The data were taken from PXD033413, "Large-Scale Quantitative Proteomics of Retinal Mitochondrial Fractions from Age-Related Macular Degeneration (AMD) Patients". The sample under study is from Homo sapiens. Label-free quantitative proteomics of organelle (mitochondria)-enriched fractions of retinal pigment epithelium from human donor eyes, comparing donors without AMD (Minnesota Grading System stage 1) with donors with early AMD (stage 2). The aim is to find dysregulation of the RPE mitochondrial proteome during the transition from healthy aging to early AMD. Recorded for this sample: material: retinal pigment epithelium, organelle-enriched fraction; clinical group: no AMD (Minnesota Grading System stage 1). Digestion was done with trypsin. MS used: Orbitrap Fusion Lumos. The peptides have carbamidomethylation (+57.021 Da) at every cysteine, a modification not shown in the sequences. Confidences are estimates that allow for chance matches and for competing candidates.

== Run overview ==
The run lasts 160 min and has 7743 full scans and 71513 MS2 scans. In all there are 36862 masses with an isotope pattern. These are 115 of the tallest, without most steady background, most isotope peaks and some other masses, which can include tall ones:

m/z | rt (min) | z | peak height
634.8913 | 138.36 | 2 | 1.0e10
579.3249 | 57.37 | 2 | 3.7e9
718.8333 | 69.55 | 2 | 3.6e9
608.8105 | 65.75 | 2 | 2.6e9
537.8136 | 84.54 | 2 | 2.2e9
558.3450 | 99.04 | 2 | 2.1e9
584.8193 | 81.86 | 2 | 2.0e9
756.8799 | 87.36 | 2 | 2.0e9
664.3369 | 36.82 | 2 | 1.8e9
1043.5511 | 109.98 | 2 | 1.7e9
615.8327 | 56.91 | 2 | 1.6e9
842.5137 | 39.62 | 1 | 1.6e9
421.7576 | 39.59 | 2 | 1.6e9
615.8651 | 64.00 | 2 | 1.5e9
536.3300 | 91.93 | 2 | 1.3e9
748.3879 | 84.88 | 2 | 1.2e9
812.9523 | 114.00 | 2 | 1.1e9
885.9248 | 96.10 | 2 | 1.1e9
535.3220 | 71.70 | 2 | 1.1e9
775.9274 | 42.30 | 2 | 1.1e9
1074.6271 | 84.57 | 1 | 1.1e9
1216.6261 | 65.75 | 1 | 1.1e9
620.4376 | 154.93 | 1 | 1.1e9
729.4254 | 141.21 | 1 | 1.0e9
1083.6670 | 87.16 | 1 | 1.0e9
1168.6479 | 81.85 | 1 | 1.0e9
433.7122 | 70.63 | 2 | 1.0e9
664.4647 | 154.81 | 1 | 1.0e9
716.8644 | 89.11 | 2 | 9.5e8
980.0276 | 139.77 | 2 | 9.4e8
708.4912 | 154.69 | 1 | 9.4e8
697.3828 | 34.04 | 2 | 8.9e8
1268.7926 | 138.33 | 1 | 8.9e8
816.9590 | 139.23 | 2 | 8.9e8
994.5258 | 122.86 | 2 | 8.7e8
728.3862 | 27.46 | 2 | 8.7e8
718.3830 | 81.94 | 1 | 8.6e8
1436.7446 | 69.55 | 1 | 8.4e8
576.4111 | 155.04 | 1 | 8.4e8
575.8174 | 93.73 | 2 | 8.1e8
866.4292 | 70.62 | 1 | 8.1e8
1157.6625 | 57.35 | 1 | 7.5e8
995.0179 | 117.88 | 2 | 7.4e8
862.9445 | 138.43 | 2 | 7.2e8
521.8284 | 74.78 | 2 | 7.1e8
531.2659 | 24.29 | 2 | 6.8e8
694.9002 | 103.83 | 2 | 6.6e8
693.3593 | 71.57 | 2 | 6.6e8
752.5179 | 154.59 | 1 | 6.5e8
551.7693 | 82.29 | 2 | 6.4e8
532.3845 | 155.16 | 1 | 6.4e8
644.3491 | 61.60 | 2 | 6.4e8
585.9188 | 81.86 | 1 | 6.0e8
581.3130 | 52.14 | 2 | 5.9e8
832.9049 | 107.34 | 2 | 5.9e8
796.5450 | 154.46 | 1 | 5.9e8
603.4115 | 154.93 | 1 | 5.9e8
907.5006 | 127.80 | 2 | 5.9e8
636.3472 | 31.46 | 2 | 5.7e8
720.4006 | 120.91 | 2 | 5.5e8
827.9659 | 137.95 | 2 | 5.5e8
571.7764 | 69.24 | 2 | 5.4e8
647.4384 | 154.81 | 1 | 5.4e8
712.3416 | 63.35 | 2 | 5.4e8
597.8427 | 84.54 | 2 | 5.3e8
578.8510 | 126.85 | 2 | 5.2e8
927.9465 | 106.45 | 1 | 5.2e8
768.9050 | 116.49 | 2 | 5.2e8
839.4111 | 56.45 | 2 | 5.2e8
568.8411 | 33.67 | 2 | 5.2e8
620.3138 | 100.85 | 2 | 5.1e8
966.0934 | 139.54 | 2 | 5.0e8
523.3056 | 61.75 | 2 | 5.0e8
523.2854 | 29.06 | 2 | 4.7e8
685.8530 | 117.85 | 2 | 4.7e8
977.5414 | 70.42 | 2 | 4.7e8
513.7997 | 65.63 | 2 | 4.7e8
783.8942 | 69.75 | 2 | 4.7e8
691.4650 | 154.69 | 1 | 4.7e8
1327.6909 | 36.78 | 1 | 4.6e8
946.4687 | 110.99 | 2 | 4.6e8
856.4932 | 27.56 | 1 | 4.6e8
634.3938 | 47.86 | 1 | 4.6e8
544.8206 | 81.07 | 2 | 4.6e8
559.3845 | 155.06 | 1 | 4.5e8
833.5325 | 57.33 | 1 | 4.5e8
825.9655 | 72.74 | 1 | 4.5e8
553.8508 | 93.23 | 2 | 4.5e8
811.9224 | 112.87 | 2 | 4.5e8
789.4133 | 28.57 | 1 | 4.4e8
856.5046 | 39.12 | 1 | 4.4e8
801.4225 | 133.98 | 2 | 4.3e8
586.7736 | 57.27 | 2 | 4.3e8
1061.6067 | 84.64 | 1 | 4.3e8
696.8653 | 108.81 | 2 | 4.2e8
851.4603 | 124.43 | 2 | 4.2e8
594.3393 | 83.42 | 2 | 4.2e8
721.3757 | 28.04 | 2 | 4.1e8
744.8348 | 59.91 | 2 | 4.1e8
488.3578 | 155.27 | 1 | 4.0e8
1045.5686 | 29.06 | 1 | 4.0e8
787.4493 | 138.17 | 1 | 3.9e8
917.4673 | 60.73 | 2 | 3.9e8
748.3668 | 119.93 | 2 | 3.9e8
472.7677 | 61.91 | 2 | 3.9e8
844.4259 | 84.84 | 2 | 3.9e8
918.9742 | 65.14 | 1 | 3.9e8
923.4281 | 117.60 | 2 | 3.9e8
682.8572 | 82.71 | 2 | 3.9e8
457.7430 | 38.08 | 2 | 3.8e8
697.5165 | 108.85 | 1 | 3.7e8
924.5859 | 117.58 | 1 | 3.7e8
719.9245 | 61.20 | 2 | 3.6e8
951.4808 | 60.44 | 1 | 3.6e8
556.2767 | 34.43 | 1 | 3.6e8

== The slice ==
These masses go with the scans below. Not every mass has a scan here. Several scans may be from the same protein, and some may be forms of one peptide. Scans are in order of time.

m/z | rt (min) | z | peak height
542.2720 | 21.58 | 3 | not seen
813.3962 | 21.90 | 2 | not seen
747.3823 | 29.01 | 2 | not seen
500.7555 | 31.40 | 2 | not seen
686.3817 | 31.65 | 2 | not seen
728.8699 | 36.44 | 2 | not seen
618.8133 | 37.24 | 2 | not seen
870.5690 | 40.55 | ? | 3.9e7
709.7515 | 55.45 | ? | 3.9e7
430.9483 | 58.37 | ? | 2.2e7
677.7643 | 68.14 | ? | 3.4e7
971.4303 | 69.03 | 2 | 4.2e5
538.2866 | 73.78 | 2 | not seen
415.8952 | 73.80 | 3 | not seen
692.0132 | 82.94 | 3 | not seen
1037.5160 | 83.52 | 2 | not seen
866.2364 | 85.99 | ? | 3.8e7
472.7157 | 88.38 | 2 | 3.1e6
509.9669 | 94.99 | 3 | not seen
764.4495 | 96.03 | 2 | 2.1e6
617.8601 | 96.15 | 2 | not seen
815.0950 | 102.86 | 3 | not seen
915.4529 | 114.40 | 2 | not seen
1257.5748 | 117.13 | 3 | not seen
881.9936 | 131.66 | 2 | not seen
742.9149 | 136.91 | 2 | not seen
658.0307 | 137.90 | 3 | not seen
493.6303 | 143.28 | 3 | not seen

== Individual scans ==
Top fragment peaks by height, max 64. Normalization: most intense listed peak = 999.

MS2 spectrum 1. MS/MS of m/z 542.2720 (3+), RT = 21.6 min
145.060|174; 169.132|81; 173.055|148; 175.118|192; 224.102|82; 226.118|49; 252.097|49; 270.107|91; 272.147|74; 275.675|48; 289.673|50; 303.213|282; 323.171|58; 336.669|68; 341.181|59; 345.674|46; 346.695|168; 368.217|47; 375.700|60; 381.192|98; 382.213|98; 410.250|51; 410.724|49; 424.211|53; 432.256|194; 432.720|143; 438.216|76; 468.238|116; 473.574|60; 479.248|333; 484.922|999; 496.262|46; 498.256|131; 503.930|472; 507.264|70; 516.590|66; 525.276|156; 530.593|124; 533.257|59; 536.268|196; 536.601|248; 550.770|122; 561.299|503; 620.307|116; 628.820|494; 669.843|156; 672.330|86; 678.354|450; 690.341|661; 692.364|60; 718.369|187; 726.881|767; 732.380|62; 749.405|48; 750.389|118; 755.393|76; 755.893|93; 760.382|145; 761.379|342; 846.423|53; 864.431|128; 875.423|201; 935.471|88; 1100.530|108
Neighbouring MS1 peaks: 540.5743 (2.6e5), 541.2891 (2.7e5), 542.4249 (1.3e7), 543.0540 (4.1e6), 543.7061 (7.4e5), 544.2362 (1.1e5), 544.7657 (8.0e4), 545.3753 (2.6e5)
Peptide candidates:
* DGPVRPQNAEEEKR: 0.99
Source protein: Zinc transporter SLC39A7 (SLC39A7, Q92504)
Marked peaks: a2 (145.060); b2 (173.055); y1 (175.118); int PQ (226.118); b3-H2O (252.097); b3 (270.107); y4-H2O^2 (272.147); y2 (303.213); y5-H2O^2 (336.669); y5^2 (345.674); b7^2 (375.700); y6^2 (381.192); int GPVR (410.250); b8-NH3^2 (424.211); y3 (432.256); b8^2 (432.720); y7^2 (438.216); b9^2 (468.238); y12^3 (484.922); int RPQN (496.262); y13^3 (503.930); b5-H2O (507.264); b5 (525.276); precursor-H2O^3 (536.268); precursor-NH3^3 (536.601); y9^2 (550.770); y4 (561.299); y10-NH3^2 (620.307); y10^2 (628.820); y11-NH3^2 (669.843); y5-H2O (672.330); y11^2 (678.354); y5 (690.341); y12-NH3^2 (718.369); y12^2 (726.881); b7-H2O (732.380); b7 (750.389); y13^2 (755.393); y13^2 isotope (755.893); y6 (761.379); b8-H2O (846.423); b8 (864.431); y7 (875.423); b9 (935.471); y9 (1100.530)

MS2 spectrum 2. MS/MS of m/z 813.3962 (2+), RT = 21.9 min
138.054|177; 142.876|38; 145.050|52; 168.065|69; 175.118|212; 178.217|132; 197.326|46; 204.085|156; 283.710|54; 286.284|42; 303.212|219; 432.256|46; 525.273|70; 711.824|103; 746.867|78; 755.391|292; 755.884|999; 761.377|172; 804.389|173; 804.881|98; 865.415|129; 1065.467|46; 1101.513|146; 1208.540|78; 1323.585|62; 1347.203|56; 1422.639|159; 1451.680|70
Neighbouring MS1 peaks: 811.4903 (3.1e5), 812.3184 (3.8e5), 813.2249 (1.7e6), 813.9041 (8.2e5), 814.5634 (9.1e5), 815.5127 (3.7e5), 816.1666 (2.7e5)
Relative to scan 1, the neutral mass is about 0.98 Da heavier. Recurring here: scan 1's b5, y1, y2, y3 and y6. Moved by the same mass, divided by the ion's charge: that scan's b8 to 865.415, y9 to 1101.513, y13^2 to 755.884.
Peptide candidates:
* DGPVRPQN(deam)AEEEKR: 0.90
Source protein: Zinc transporter SLC39A7 (SLC39A7, Q92504)
Marked peaks: y1 (175.118); y2 (303.212); y3 (432.256); b5 (525.273); y13-H2O^2 (746.867); y13^2 (755.884); y6 (761.377); precursor-H2O^2 (804.389); precursor-NH3^2 (804.881); b8 (865.415); y9 (1101.513); b12 (1323.585); b13 (1451.680)

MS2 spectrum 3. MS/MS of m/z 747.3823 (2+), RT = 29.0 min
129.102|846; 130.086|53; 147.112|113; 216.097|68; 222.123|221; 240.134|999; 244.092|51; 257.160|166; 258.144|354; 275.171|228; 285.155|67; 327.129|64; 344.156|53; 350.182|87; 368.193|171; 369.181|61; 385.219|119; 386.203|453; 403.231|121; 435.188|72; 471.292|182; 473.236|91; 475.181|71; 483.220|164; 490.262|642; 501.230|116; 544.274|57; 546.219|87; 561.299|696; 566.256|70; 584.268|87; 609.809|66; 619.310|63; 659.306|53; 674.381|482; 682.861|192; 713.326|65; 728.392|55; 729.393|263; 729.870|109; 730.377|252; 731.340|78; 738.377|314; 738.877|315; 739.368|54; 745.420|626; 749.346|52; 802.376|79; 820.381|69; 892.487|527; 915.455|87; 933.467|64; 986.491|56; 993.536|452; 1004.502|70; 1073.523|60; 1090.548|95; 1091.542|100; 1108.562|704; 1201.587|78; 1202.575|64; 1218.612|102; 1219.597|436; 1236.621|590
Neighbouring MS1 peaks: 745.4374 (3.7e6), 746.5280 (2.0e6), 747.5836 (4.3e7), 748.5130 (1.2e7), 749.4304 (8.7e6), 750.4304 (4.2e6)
Peptide candidates:
* EKQDTFALASQQK: 0.99
Source protein: 3-ketoacyl-CoA thiolase, peroxisomal (ACAA1, P09110)
Marked peaks: y1-H2O (129.102); y1-NH3 (130.086); y1 (147.112); int SQ (216.097); b2-H2O (240.134); int QD (244.092); y2-H2O (257.160); b2 (258.144); y2 (275.171); int SQQ (344.156); b3-H2O (368.193); b3-NH3 (369.181); y3-H2O (385.219); b3 (386.203); y3 (403.231); int DTFA (435.188); y4-NH3 (473.236); b4-H2O (483.220); y4 (490.262); b4 (501.230); y5-NH3 (544.274); y5 (561.299); b5-H2O (584.268); y11-H2O^2 (609.809); y6 (674.381); y12^2 (682.861); y7-NH3 (728.392); b6-H2O (731.340); precursor-H2O^2 (738.377); precursor-H2O^2 isotope (738.877); y7 (745.420); b6 (749.346); b7-H2O (802.376); b7 (820.381); y8 (892.487); b8-H2O (915.455); b8 (933.467); b9-H2O (986.491); y9 (993.536); b9 (1004.502); b10-H2O (1073.523); y10-H2O (1090.548); b10 (1091.542); y10 (1108.562); b11-H2O (1201.587); b11-NH3 (1202.575); y11-H2O (1218.612); b11 (1219.597); y11 (1236.621)

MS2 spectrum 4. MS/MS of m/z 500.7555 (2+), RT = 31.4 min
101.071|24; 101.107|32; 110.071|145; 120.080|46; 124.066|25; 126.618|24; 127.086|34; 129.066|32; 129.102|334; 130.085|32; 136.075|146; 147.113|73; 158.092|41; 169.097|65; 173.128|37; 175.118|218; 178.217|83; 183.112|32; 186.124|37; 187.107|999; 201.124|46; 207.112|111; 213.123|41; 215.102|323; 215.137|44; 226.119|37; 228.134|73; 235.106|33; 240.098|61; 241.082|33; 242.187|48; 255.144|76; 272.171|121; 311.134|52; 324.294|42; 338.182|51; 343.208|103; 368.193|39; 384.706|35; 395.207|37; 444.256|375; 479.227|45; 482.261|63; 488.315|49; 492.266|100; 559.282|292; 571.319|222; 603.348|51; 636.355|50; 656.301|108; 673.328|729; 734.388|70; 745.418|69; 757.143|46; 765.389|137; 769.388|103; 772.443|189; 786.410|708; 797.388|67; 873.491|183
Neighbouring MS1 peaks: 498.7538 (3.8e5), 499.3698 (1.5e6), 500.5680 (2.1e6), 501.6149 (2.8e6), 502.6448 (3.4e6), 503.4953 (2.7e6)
Peptide candidates:
* DVLNDTAPR: 0.99
Source protein: Glutamine--tRNA ligase (QARS1, P47897)
Marked peaks: y1-NH3 (158.092); int AP (169.097); y1 (175.118); a2 (187.107); b2 (215.102); int LN (228.134); y2-NH3 (255.144); y2 (272.171); y3 (343.208); y7-H2O^2 (384.706); y4 (444.256); y5 (559.282); y6-NH3 (656.301); y6 (673.328); y7-NH3 (769.388); y7 (786.410)

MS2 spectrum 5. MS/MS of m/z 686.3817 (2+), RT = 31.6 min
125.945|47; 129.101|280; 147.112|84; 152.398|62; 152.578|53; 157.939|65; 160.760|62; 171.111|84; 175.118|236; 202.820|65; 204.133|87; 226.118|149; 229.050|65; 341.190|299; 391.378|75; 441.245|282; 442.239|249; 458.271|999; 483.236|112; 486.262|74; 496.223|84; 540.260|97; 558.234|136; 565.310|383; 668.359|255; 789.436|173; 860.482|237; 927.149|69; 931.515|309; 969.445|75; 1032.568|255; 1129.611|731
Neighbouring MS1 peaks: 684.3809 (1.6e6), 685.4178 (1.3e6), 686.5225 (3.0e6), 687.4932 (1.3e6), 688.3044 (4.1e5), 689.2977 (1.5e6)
Peptide candidates:
* KNPTEIDALSKR: 0.55
* KNTPEIDALSKR: 0.15
The peaks leave doubt about the order of one residue pair.
Marked peaks for the first candidate: y1 (175.118); b2-NH3 (226.118); b4 (441.245); y10^2 (565.310); y8 (931.515); y9 (1032.568); y10 (1129.611)

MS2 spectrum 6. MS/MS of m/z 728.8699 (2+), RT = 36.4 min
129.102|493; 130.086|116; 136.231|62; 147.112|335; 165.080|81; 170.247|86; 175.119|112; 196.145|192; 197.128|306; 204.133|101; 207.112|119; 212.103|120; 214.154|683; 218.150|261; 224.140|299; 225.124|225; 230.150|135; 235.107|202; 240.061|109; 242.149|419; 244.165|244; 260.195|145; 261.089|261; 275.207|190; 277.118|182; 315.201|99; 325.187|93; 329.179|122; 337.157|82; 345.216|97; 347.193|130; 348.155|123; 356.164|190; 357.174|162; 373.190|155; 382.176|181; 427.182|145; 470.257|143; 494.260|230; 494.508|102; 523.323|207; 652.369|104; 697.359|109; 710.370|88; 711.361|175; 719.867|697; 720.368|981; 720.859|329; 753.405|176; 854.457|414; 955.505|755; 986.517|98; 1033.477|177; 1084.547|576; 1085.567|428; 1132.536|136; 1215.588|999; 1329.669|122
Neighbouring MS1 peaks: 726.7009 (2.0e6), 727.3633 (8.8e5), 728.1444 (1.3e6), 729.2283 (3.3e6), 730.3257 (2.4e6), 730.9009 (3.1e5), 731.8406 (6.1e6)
Peptide candidates:
* QLMETTTEFTKK: 0.99
Source protein: Coiled-coil domain-containing protein 90B, mitochondrial (CCDC90B, Q9GZT6)
Marked peaks: y1-H2O (129.102); y1-NH3 (130.086); y1 (147.112); a2 (214.154); b2-H2O (224.140); b2-NH3 (225.124); int TK (230.150); b2 (242.149); int ME (261.089); y2 (275.207); int EF (277.118); b3-NH3 (356.164); b3 (373.190); y4 (523.323); y5 (652.369); precursor-H2O^2 (719.867); precursor-H2O^2 isotope (720.368); y6 (753.405); y7 (854.457); y8 (955.505); y9 (1084.547); y10 (1215.588)

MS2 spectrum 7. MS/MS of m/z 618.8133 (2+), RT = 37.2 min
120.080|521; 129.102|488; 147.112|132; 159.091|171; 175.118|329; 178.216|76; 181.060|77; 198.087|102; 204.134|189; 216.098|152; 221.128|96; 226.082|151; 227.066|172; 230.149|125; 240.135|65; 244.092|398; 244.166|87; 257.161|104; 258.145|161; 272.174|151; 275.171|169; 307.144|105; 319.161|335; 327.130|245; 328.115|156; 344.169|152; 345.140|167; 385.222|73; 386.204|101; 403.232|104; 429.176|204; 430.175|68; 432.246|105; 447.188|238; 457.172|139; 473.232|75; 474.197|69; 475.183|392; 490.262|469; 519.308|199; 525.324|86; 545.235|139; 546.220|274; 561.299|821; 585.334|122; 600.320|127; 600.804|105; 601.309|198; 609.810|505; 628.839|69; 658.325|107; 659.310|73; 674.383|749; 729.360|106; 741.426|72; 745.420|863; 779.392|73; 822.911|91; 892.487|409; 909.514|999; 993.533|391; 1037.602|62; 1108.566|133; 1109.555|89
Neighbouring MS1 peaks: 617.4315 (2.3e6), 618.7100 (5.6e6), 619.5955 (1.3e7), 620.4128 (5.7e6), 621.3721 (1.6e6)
Relative to scan 3, this peptide measures about 257.14 Da lighter. Shared peaks include scan 3's y3, y4, y5, y6, y7, y8, y9 and y10. Moved by the same mass: scan 3's b4 to 244.092 (b2 here).
Peptide candidates:
* QDTFALASQQK: 0.99
Source protein: 3-ketoacyl-CoA thiolase, peroxisomal (ACAA1, P09110)
Marked peaks: F immonium (120.080); y1-H2O (129.102); y1 (147.112); a2 (216.098); b2-H2O (226.082); b2-NH3 (227.066); b2 (244.092); y2-H2O (257.161); y2-NH3 (258.145); y2 (275.171); b3-H2O (327.130); b3-NH3 (328.115); b3 (345.140); y3-H2O (385.222); y3-NH3 (386.204); y3 (403.232); y4-NH3 (473.232); b4-H2O (474.197); b4-NH3 (475.183); y4 (490.262); b5-H2O (545.235); b5-NH3 (546.220); y5 (561.299); precursor-H2O^2 (609.810); b6-H2O (658.325); y6 (674.383); b7-H2O (729.360); y7 (745.420); y8 (892.487); y9 (993.533); y10 (1108.566)

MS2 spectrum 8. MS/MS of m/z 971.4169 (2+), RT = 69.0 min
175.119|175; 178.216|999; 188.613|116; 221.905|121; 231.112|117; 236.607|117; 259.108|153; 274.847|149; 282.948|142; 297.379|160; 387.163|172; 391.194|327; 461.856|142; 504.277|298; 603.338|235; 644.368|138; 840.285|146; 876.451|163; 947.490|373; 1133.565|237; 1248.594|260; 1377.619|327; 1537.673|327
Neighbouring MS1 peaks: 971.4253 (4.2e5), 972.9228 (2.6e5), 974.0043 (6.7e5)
Peptide candidates:
* EFQCEDGEACIVLSER: 0.99
Source protein: Sortilin-related receptor (SORL1, Q92673)
Marked peaks: y1 (175.119); b2-H2O (259.108); b3-H2O (387.163); y3 (391.194); y4 (504.277); y5 (603.338); y7 (876.451); y8 (947.490); y10 (1133.565); y11 (1248.594); y12 (1377.619); y13 (1537.673)

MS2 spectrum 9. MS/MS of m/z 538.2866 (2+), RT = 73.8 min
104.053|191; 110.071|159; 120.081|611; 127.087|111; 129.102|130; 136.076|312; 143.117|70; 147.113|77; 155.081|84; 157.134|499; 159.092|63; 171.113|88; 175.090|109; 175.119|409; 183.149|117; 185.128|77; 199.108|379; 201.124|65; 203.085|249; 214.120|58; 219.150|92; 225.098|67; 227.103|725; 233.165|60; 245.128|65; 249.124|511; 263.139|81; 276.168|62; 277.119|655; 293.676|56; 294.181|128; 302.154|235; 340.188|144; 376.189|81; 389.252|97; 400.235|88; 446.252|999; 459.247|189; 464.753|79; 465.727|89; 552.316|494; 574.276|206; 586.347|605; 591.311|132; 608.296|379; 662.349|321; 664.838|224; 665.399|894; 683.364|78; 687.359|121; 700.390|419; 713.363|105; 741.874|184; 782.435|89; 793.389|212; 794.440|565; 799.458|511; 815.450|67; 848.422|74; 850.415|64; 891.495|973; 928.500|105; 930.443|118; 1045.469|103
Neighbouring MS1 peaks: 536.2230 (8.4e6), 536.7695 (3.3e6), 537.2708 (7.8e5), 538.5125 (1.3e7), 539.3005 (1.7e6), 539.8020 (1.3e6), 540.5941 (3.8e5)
Peptide candidates:
* FEVNPWKR: 0.98
Source protein: Adipocyte plasma membrane-associated protein (APMAP, Q9HDC9)
Marked peaks: F immonium (120.081); W immonium (159.092); y1 (175.119); a2 (249.124); b2 (277.119); y4^2 (293.676); b3 (376.189); y6^2 (400.235); y7^2 (464.753); y4 (586.347); y5-NH3 (683.364); y5 (700.390); y6-NH3 (782.435); y6 (799.458); y7 (928.500)

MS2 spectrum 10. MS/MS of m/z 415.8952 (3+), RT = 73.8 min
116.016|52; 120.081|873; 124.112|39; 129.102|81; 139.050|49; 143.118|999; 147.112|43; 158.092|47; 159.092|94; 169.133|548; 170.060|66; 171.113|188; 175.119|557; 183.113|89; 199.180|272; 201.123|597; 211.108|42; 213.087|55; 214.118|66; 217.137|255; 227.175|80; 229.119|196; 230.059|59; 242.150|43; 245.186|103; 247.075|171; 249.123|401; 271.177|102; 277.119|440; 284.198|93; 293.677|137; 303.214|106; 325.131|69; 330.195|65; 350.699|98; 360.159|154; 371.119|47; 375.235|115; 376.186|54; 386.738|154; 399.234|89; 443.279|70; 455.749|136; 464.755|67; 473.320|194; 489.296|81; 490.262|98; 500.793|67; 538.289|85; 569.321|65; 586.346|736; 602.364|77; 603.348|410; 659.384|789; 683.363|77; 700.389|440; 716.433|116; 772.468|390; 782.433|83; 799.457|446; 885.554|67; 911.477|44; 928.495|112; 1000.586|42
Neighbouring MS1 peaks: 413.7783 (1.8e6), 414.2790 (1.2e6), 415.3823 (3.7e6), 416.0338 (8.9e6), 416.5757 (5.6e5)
Compared with scan 9, this peptide measures about 170.11 Da heavier. The peaks in common include scan 9's y1, y4, y4^2, y5, y6, y7 and y7^2.
Peptide candidates:
* GLFEVNPWKR: 0.99
Source protein: Adipocyte plasma membrane-associated protein (APMAP, Q9HDC9)
Marked peaks: F immonium (120.081); a2 (143.118); y1-NH3 (158.092); W immonium (159.092); b2 (171.113); y1 (175.119); int EV-CO (201.123); int EV-H2O (211.108); int VN (214.118); int EV (229.119); int FE-CO (249.123); int FE (277.119); y4^2 (293.677); y2 (303.214); y5^2 (350.699); int FEV (376.186); y7-H2O^2 (455.749); y7^2 (464.755); y3 (489.296); y8^2 (538.289); y4-NH3 (569.321); y4 (586.346); y5-NH3 (683.363); y5 (700.389); y6-NH3 (782.433); y6 (799.457); y7-NH3 (911.477); y7 (928.495)
Likely co-fragmented peptide: LMDLLGEGLKR/3 at m/z 415.57, with b3 (360.159); y4 (473.320); y5 (602.364); y6 (659.384); y7 (772.468); y8 (885.554); y9 (1000.586)

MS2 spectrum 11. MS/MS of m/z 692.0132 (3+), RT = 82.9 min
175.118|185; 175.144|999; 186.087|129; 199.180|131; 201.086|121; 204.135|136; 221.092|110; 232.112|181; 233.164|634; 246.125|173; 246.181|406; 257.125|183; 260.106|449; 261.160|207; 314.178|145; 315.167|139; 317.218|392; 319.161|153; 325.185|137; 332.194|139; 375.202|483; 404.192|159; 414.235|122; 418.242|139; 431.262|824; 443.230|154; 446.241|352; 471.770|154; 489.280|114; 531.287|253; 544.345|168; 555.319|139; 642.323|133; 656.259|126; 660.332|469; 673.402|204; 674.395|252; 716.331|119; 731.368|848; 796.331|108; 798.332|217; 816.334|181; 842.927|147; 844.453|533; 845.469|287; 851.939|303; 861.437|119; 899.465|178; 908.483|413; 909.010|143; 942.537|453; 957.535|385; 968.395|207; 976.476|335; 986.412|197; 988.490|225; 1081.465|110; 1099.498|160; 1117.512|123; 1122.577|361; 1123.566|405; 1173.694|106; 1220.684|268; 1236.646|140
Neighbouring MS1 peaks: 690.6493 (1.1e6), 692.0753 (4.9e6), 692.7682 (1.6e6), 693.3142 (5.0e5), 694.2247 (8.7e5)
Peptide candidates:
* EGTQEEAASTLLLAEAQQGK: 0.90
Source protein: GH3 domain-containing protein (GHDC, Q8N2G8)
Marked peaks: y2 (204.135); y3-NH3 (315.167); y3 (332.194); y4-NH3 (443.230); y5 (531.287); y6-H2O (642.323); b6-H2O (656.259); y6 (660.332); y7 (731.368); b8-H2O (798.332); b8 (816.334); y8 (844.453); y9 (957.535); b10-H2O (986.412); b11-H2O (1099.498); b11 (1117.512)

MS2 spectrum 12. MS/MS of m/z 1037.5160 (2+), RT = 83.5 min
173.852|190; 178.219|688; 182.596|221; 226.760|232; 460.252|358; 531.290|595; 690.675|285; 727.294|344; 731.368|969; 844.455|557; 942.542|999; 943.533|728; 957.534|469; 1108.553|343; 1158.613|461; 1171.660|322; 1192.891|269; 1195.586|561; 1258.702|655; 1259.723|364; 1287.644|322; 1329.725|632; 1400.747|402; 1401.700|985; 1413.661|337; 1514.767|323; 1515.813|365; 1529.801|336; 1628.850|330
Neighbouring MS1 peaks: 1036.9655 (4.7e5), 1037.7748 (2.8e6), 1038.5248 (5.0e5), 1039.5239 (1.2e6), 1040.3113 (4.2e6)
The same neutral mass as scan 11, at another charge. Shared peaks include that scan's y5, y7, y8 and y9.
Peptide candidates:
* EGTQEEAASTLLLAEAQQGK: 0.99
Source protein: GH3 domain-containing protein (GHDC, Q8N2G8)
Marked peaks: y4 (460.252); y5 (531.290); b7-H2O (727.294); y7 (731.368); y8 (844.455); y9 (957.534); y11 (1171.660); y12 (1258.702); y13 (1329.725); y14 (1400.747); y15 (1529.801)

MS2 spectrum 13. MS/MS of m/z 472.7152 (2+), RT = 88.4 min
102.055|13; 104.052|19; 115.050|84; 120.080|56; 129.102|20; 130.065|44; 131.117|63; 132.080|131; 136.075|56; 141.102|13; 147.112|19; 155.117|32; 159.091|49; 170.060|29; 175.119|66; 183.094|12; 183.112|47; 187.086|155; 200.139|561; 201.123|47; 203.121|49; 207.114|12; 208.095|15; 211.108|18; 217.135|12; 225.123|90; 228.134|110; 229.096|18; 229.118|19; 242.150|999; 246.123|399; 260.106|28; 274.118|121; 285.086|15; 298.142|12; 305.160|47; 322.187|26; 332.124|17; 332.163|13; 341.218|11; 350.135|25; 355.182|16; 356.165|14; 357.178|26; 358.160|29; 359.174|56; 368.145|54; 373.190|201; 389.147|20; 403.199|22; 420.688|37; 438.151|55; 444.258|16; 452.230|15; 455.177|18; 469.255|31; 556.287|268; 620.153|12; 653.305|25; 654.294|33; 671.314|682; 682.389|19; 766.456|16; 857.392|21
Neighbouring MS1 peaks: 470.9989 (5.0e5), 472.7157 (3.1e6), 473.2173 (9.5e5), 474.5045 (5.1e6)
Peptide candidates:
* SWDSFFR: 0.99
Source protein: 2-oxoglutarate dehydrogenase-like, mitochondrial (OGDHL, Q9ULD0)
Marked peaks: F immonium (120.080); W immonium (159.091); y1 (175.119); a2 (246.123); b2 (274.118); y2-NH3 (305.160); y2 (322.187); int DSF-H2O (332.124); int DSF (350.135); b3 (389.147); y6-NH3^2 (420.688); y3-NH3 (452.230); y3 (469.255); y4 (556.287); y5-H2O (653.305); y5 (671.314); y6 (857.392)

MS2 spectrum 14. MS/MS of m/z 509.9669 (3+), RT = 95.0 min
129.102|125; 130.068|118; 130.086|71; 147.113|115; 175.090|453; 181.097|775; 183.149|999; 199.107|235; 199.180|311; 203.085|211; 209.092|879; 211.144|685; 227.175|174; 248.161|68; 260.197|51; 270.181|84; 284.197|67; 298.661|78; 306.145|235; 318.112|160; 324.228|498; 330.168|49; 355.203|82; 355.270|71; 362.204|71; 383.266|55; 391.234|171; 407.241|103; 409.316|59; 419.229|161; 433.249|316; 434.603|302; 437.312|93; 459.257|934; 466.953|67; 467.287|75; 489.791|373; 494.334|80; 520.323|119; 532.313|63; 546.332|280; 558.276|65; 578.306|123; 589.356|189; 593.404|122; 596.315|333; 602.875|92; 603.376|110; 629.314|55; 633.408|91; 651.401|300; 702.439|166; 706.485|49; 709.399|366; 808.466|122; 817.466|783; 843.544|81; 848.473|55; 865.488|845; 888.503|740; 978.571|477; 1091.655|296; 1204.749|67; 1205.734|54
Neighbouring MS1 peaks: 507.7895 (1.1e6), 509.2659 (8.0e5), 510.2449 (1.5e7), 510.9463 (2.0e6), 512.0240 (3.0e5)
Peptide candidates:
* EPPLLLGVLHPNTK: 0.99
Source protein: Adipocyte plasma membrane-associated protein (APMAP, Q9HDC9)
Marked peaks: y1-H2O (129.102); y1-NH3 (130.086); y1 (147.113); int PL-CO (183.149); a2 (199.107); int LL-CO (199.180); b2-H2O (209.092); int PL (211.144); int LL (227.175); y2 (248.161); int LGV (270.181); int LLG (284.197); y5^2 (298.661); b3-H2O (306.145); int PLL (324.228); y6^2 (355.203); y3 (362.204); int LLGV (383.266); int GVLH (407.241); b4-H2O (419.229); y8^2 (433.249); y12^3 (434.603); int PLLL (437.312); y4 (459.257); y13^3 (466.953); y13^3 isotope (467.287); y9^2 (489.791); int PLLLG (494.334); b5-H2O (532.313); y10^2 (546.332); y5-H2O (578.306); int PLLLGV (593.404); y5 (596.315); y11^2 (602.875); y11^2 isotope (603.376); y12^2 (651.401); y6 (709.399); y7 (808.466); y8 (865.488); y9 (978.571); y10 (1091.655); y11 (1204.749)
Likely co-fragmented peptide: MADLSELLK/2 at m/z 510.27, with b2 (203.085); y2 (260.197); b3 (318.112); y5 (589.356); y6 (702.439); y7 (817.466); y8 (888.503)

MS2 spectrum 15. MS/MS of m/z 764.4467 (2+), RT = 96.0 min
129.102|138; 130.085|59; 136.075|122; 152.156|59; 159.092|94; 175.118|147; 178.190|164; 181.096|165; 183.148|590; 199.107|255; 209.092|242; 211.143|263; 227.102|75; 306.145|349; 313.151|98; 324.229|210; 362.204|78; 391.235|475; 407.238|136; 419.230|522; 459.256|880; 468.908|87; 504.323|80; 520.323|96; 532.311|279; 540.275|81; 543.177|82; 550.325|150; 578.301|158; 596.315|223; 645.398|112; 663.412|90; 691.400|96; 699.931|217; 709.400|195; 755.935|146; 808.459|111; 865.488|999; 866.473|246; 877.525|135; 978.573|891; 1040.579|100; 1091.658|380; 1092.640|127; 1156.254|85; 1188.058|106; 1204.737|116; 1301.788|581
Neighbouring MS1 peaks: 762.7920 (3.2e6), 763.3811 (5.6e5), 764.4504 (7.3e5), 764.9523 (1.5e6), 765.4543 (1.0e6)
The same neutral mass as scan 14, at another charge. The peaks in common include that scan's y4, y5, y6, y7, y8, y9, y10 and y11.
Peptide candidates:
* EPPLLLGVLHPNTK: 0.99
Source protein: Adipocyte plasma membrane-associated protein (APMAP, Q9HDC9)
Marked peaks: y1-H2O (129.102); y1-NH3 (130.085); int PL-CO (183.148); a2 (199.107); b2-H2O (209.092); int PL (211.143); b2 (227.102); b3-H2O (306.145); int PNT (313.151); int PLL (324.229); y3 (362.204); int GVLH (407.238); b4-H2O (419.230); y4 (459.256); b5-H2O (532.311); b5 (550.325); y5-H2O (578.301); y5 (596.315); b6-H2O (645.398); b6 (663.412); b13^2 (691.400); y13^2 (699.931); y6 (709.400); precursor-NH3^2 (755.935); y7 (808.459); y8 (865.488); y9 (978.573); y10 (1091.658); y11 (1204.737); y12 (1301.788)

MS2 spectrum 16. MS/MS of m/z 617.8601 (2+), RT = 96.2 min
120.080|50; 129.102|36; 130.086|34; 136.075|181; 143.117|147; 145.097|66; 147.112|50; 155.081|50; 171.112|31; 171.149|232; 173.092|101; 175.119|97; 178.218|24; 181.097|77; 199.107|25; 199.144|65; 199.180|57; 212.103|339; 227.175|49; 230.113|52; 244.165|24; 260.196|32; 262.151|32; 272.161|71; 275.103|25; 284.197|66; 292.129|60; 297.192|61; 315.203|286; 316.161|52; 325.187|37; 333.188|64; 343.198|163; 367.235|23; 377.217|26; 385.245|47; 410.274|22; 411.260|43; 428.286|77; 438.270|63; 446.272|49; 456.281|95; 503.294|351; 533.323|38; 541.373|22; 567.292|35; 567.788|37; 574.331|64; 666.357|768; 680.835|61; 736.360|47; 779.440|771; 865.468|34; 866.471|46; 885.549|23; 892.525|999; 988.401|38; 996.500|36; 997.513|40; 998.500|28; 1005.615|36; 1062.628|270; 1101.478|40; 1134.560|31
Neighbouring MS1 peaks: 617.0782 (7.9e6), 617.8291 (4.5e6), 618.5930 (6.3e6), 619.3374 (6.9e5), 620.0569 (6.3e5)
Peptide candidates:
* ATGILLYGLASR: 0.99
Source protein: Glutamine--tRNA ligase (QARS1, P47897)
Marked peaks: Y immonium (136.075); int GI-CO (143.117); a2 (145.097); b2-H2O (155.081); int GI (171.112); b2 (173.092); y1 (175.119); int IL-CO (199.180); b3-H2O (212.103); int IL (227.175); b3 (230.113); y2 (262.151); int TGI (272.161); int GIL (284.197); a4 (315.203); y3-NH3 (316.161); b4-H2O (325.187); y3 (333.188); b4 (343.198); int TGIL (385.245); a5 (428.286); b5-H2O (438.270); y4 (446.272); b5 (456.281); y5 (503.294); y6 (666.357); y7 (779.440); y8 (892.525); y9 (1005.615); y10 (1062.628)

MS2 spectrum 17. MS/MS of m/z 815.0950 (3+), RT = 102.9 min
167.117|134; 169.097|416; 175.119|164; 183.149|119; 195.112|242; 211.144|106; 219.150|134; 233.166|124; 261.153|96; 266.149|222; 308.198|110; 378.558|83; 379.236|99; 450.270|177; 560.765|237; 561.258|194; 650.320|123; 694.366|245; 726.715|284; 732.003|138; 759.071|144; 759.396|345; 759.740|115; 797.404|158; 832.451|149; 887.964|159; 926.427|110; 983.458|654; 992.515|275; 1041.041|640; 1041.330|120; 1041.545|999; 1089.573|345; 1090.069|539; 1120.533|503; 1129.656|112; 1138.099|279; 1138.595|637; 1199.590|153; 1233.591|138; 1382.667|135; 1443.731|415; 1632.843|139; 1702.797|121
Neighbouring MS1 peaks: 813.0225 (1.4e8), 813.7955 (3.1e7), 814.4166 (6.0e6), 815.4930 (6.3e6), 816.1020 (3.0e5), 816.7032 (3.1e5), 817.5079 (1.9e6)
Peptide candidates:
* APPPPPLAASTPLLHGEFGSYPAR: 0.99
Source protein: Sphingosine kinase 2 (SPHK2, Q9NRA0)
Marked peaks: int PP-CO (167.117); b2 (169.097); y1 (175.119); int PL-CO (183.149); int PP (195.112); int PL (211.144); b3 (266.149); int PPL (308.198); int PPLA (379.236); int PPLAA (450.270); y10^2 (560.765); y6 (650.320); y21^3 (726.715); y22^3 (759.071); y7 (797.404); y8 (926.427); y9 (983.458); y19^2 (992.515); y20^2 (1041.041); y20^2 isotope (1041.545); y21^2 (1089.573); y21^2 isotope (1090.069); y10 (1120.533); y22^2 (1138.099); y22^2 isotope (1138.595); y11 (1233.591); y13 (1443.731)

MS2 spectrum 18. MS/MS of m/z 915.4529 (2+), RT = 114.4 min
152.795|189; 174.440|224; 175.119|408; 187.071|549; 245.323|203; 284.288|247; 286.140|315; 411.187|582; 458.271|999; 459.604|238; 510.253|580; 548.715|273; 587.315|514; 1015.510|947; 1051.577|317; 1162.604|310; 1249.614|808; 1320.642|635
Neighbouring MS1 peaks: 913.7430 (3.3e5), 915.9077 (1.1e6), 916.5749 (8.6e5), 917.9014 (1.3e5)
Peptide candidates:
* (pyro)-QLGEVASFGGSNIEPSVR: 0.90
Source protein: Dystrophin (DMD, P11532)
Marked peaks: y1 (175.119); int GE (187.071); int GEV (286.140); b4 (411.187); y4 (458.271); b5 (510.253); y5 (587.315); y10 (1015.510); y12 (1249.614); y13 (1320.642)

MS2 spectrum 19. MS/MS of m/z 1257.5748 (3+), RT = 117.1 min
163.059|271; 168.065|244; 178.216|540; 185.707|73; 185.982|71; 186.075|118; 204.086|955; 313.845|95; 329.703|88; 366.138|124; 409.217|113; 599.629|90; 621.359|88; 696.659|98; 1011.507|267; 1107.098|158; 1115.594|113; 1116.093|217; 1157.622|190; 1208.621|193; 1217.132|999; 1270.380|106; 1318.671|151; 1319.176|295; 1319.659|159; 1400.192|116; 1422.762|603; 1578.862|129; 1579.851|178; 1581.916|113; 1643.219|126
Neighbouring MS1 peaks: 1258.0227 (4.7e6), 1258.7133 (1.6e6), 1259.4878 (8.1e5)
Peptide candidates: unidentified

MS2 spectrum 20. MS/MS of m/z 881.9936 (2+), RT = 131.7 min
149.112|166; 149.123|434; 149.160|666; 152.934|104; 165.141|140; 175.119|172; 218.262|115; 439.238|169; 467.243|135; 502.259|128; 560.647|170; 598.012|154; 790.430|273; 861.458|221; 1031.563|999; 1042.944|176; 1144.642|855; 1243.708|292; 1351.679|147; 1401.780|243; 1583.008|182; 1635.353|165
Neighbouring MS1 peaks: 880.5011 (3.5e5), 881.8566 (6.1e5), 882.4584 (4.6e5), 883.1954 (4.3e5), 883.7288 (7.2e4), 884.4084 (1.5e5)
Peptide candidates:
* FTLGTVLGLATLHTYR: 0.99
Source protein: Sphingosine kinase 2 (SPHK2, Q9NRA0)
Marked peaks: y1 (175.119); y3 (439.238); b5-H2O (502.259); y6 (790.430); y7 (861.458); y9 (1031.563); y10 (1144.642); y11 (1243.708); y13 (1401.780)

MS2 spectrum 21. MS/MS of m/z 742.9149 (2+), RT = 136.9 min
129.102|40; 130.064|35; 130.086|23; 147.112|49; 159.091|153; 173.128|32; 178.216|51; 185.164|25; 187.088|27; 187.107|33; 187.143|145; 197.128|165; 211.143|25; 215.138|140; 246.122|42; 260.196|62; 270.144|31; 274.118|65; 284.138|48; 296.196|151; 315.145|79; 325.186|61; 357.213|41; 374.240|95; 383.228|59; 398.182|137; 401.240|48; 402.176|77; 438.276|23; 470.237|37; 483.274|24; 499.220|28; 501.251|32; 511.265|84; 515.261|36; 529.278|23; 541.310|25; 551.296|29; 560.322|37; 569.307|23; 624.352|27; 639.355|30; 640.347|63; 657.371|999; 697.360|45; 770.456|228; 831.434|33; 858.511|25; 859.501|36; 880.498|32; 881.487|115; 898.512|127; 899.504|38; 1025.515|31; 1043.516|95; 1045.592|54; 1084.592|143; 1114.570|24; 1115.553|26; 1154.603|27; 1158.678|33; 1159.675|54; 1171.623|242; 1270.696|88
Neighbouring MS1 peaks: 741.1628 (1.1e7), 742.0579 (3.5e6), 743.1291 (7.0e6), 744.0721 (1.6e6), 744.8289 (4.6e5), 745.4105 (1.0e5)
Peptide candidates:
* LTVSWQIPWNLK: 0.99
Source protein: Protein O-linked-mannose beta-1,4-N-acetylglucosaminyltransferase 2 (POMGNT2, Q8NAT1)
Marked peaks: y1-H2O (129.102); y1-NH3 (130.086); y1 (147.112); W immonium (159.091); int VS (187.107); a2 (187.143); b2-H2O (197.128); int IP (211.143); b2 (215.138); int SW-CO (246.122); y2 (260.196); int SW (274.118); int PW (284.138); b3-H2O (296.196); int WQ (315.145); y3-NH3 (357.213); y3 (374.240); b4-H2O (383.228); int PWN (398.182); b4 (401.240); int SWQ (402.176); int IPWN (511.265); int SWQI (515.261); y4 (560.322); b5-H2O (569.307); y5-NH3 (640.347); y5 (657.371); b6-H2O (697.360); y6 (770.456); y7-NH3 (881.487); y7 (898.512); y8 (1084.592); y9-NH3 (1154.603); y9 (1171.623); y10 (1270.696)

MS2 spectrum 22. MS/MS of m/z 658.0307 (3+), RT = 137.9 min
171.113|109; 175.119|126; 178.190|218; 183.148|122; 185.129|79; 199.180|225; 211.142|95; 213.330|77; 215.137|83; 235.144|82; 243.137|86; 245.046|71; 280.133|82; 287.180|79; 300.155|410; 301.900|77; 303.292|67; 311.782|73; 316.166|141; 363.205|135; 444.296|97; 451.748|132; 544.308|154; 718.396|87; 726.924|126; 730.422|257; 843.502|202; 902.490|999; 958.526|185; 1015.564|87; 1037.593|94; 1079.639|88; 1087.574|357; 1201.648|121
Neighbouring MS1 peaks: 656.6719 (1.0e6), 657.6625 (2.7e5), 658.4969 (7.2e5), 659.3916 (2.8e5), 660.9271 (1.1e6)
Peptide candidates: no reliable match

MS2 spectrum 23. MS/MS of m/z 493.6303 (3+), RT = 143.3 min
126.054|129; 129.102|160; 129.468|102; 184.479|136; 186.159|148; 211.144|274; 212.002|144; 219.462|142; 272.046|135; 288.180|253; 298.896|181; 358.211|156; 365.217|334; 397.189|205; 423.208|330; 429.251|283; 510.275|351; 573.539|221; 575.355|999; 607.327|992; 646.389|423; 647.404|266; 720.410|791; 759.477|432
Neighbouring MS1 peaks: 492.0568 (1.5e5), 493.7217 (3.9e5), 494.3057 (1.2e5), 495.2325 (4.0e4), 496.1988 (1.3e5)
Peptide candidates:
* IPPPMAIIAPLFAK: 0.90
Source protein: Visual pigment-like receptor peropsin (RRH, O14718)
Marked peaks: y1-H2O (129.102); b2 (211.144); y5^2 (288.180); int PLF (358.211); y3 (365.217); int PPMA (397.189); int PPPM (423.208); int MAII (429.251); int PPMAI (510.275); y5 (575.355); b6 (607.327); y6 (646.389); b7 (720.410); y7 (759.477)

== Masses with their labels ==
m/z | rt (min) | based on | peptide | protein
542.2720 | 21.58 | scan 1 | DGPVRPQNAEEEKR | SLC39A7
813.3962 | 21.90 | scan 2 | DGPVRPQN(deam)AEEEKR | SLC39A7
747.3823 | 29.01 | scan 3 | EKQDTFALASQQK | ACAA1
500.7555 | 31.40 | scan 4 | DVLNDTAPR | QARS1
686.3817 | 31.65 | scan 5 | KNPTEIDALSKR (uncertain) | -
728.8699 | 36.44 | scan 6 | QLMETTTEFTKK | CCDC90B
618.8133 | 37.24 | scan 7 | QDTFALASQQK | ACAA1
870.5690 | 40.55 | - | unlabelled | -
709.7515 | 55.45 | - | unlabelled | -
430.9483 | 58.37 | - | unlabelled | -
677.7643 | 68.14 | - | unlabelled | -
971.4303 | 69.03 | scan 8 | EFQCEDGEACIVLSER | SORL1
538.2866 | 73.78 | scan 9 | FEVNPWKR | APMAP
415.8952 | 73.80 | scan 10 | GLFEVNPWKR | APMAP
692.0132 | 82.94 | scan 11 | EGTQEEAASTLLLAEAQQGK | GHDC
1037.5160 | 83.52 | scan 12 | EGTQEEAASTLLLAEAQQGK | GHDC
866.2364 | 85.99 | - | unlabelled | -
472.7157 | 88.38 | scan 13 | SWDSFFR | OGDHL
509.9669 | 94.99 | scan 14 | EPPLLLGVLHPNTK | APMAP
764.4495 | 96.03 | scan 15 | EPPLLLGVLHPNTK | APMAP
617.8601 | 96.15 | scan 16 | ATGILLYGLASR | QARS1
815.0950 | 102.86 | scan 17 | APPPPPLAASTPLLHGEFGSYPAR | SPHK2
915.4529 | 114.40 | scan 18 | (pyro)-QLGEVASFGGSNIEPSVR | DMD
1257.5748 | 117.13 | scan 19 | unlabelled | -
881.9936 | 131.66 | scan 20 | FTLGTVLGLATLHTYR | SPHK2
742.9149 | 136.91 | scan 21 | LTVSWQIPWNLK | POMGNT2
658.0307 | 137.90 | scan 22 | unlabelled | -
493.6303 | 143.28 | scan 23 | IPPPMAIIAPLFAK | RRH

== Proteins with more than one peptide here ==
- Scans 3 and 7: 2 peptides of 3-ketoacyl-CoA thiolase, peroxisomal (ACAA1, P09110). These scans cover residues 197-209 of its 424 residues.
- Scans 4 and 16: 2 peptides of Glutamine--tRNA ligase (QARS1, P47897). These scans cover residues 51-62 and 559-567 of its 775 residues.
- Scans 9, 10, 14 and 15: 3 peptides of Adipocyte plasma membrane-associated protein (APMAP, Q9HDC9). These scans cover residues 74-87 and 171-180 of its 416 residues.
- Scans 17 and 20: 2 peptides of Sphingosine kinase 2 (SPHK2, Q9NRA0). These scans cover residues 38-61 and 358-373 of its 654 residues.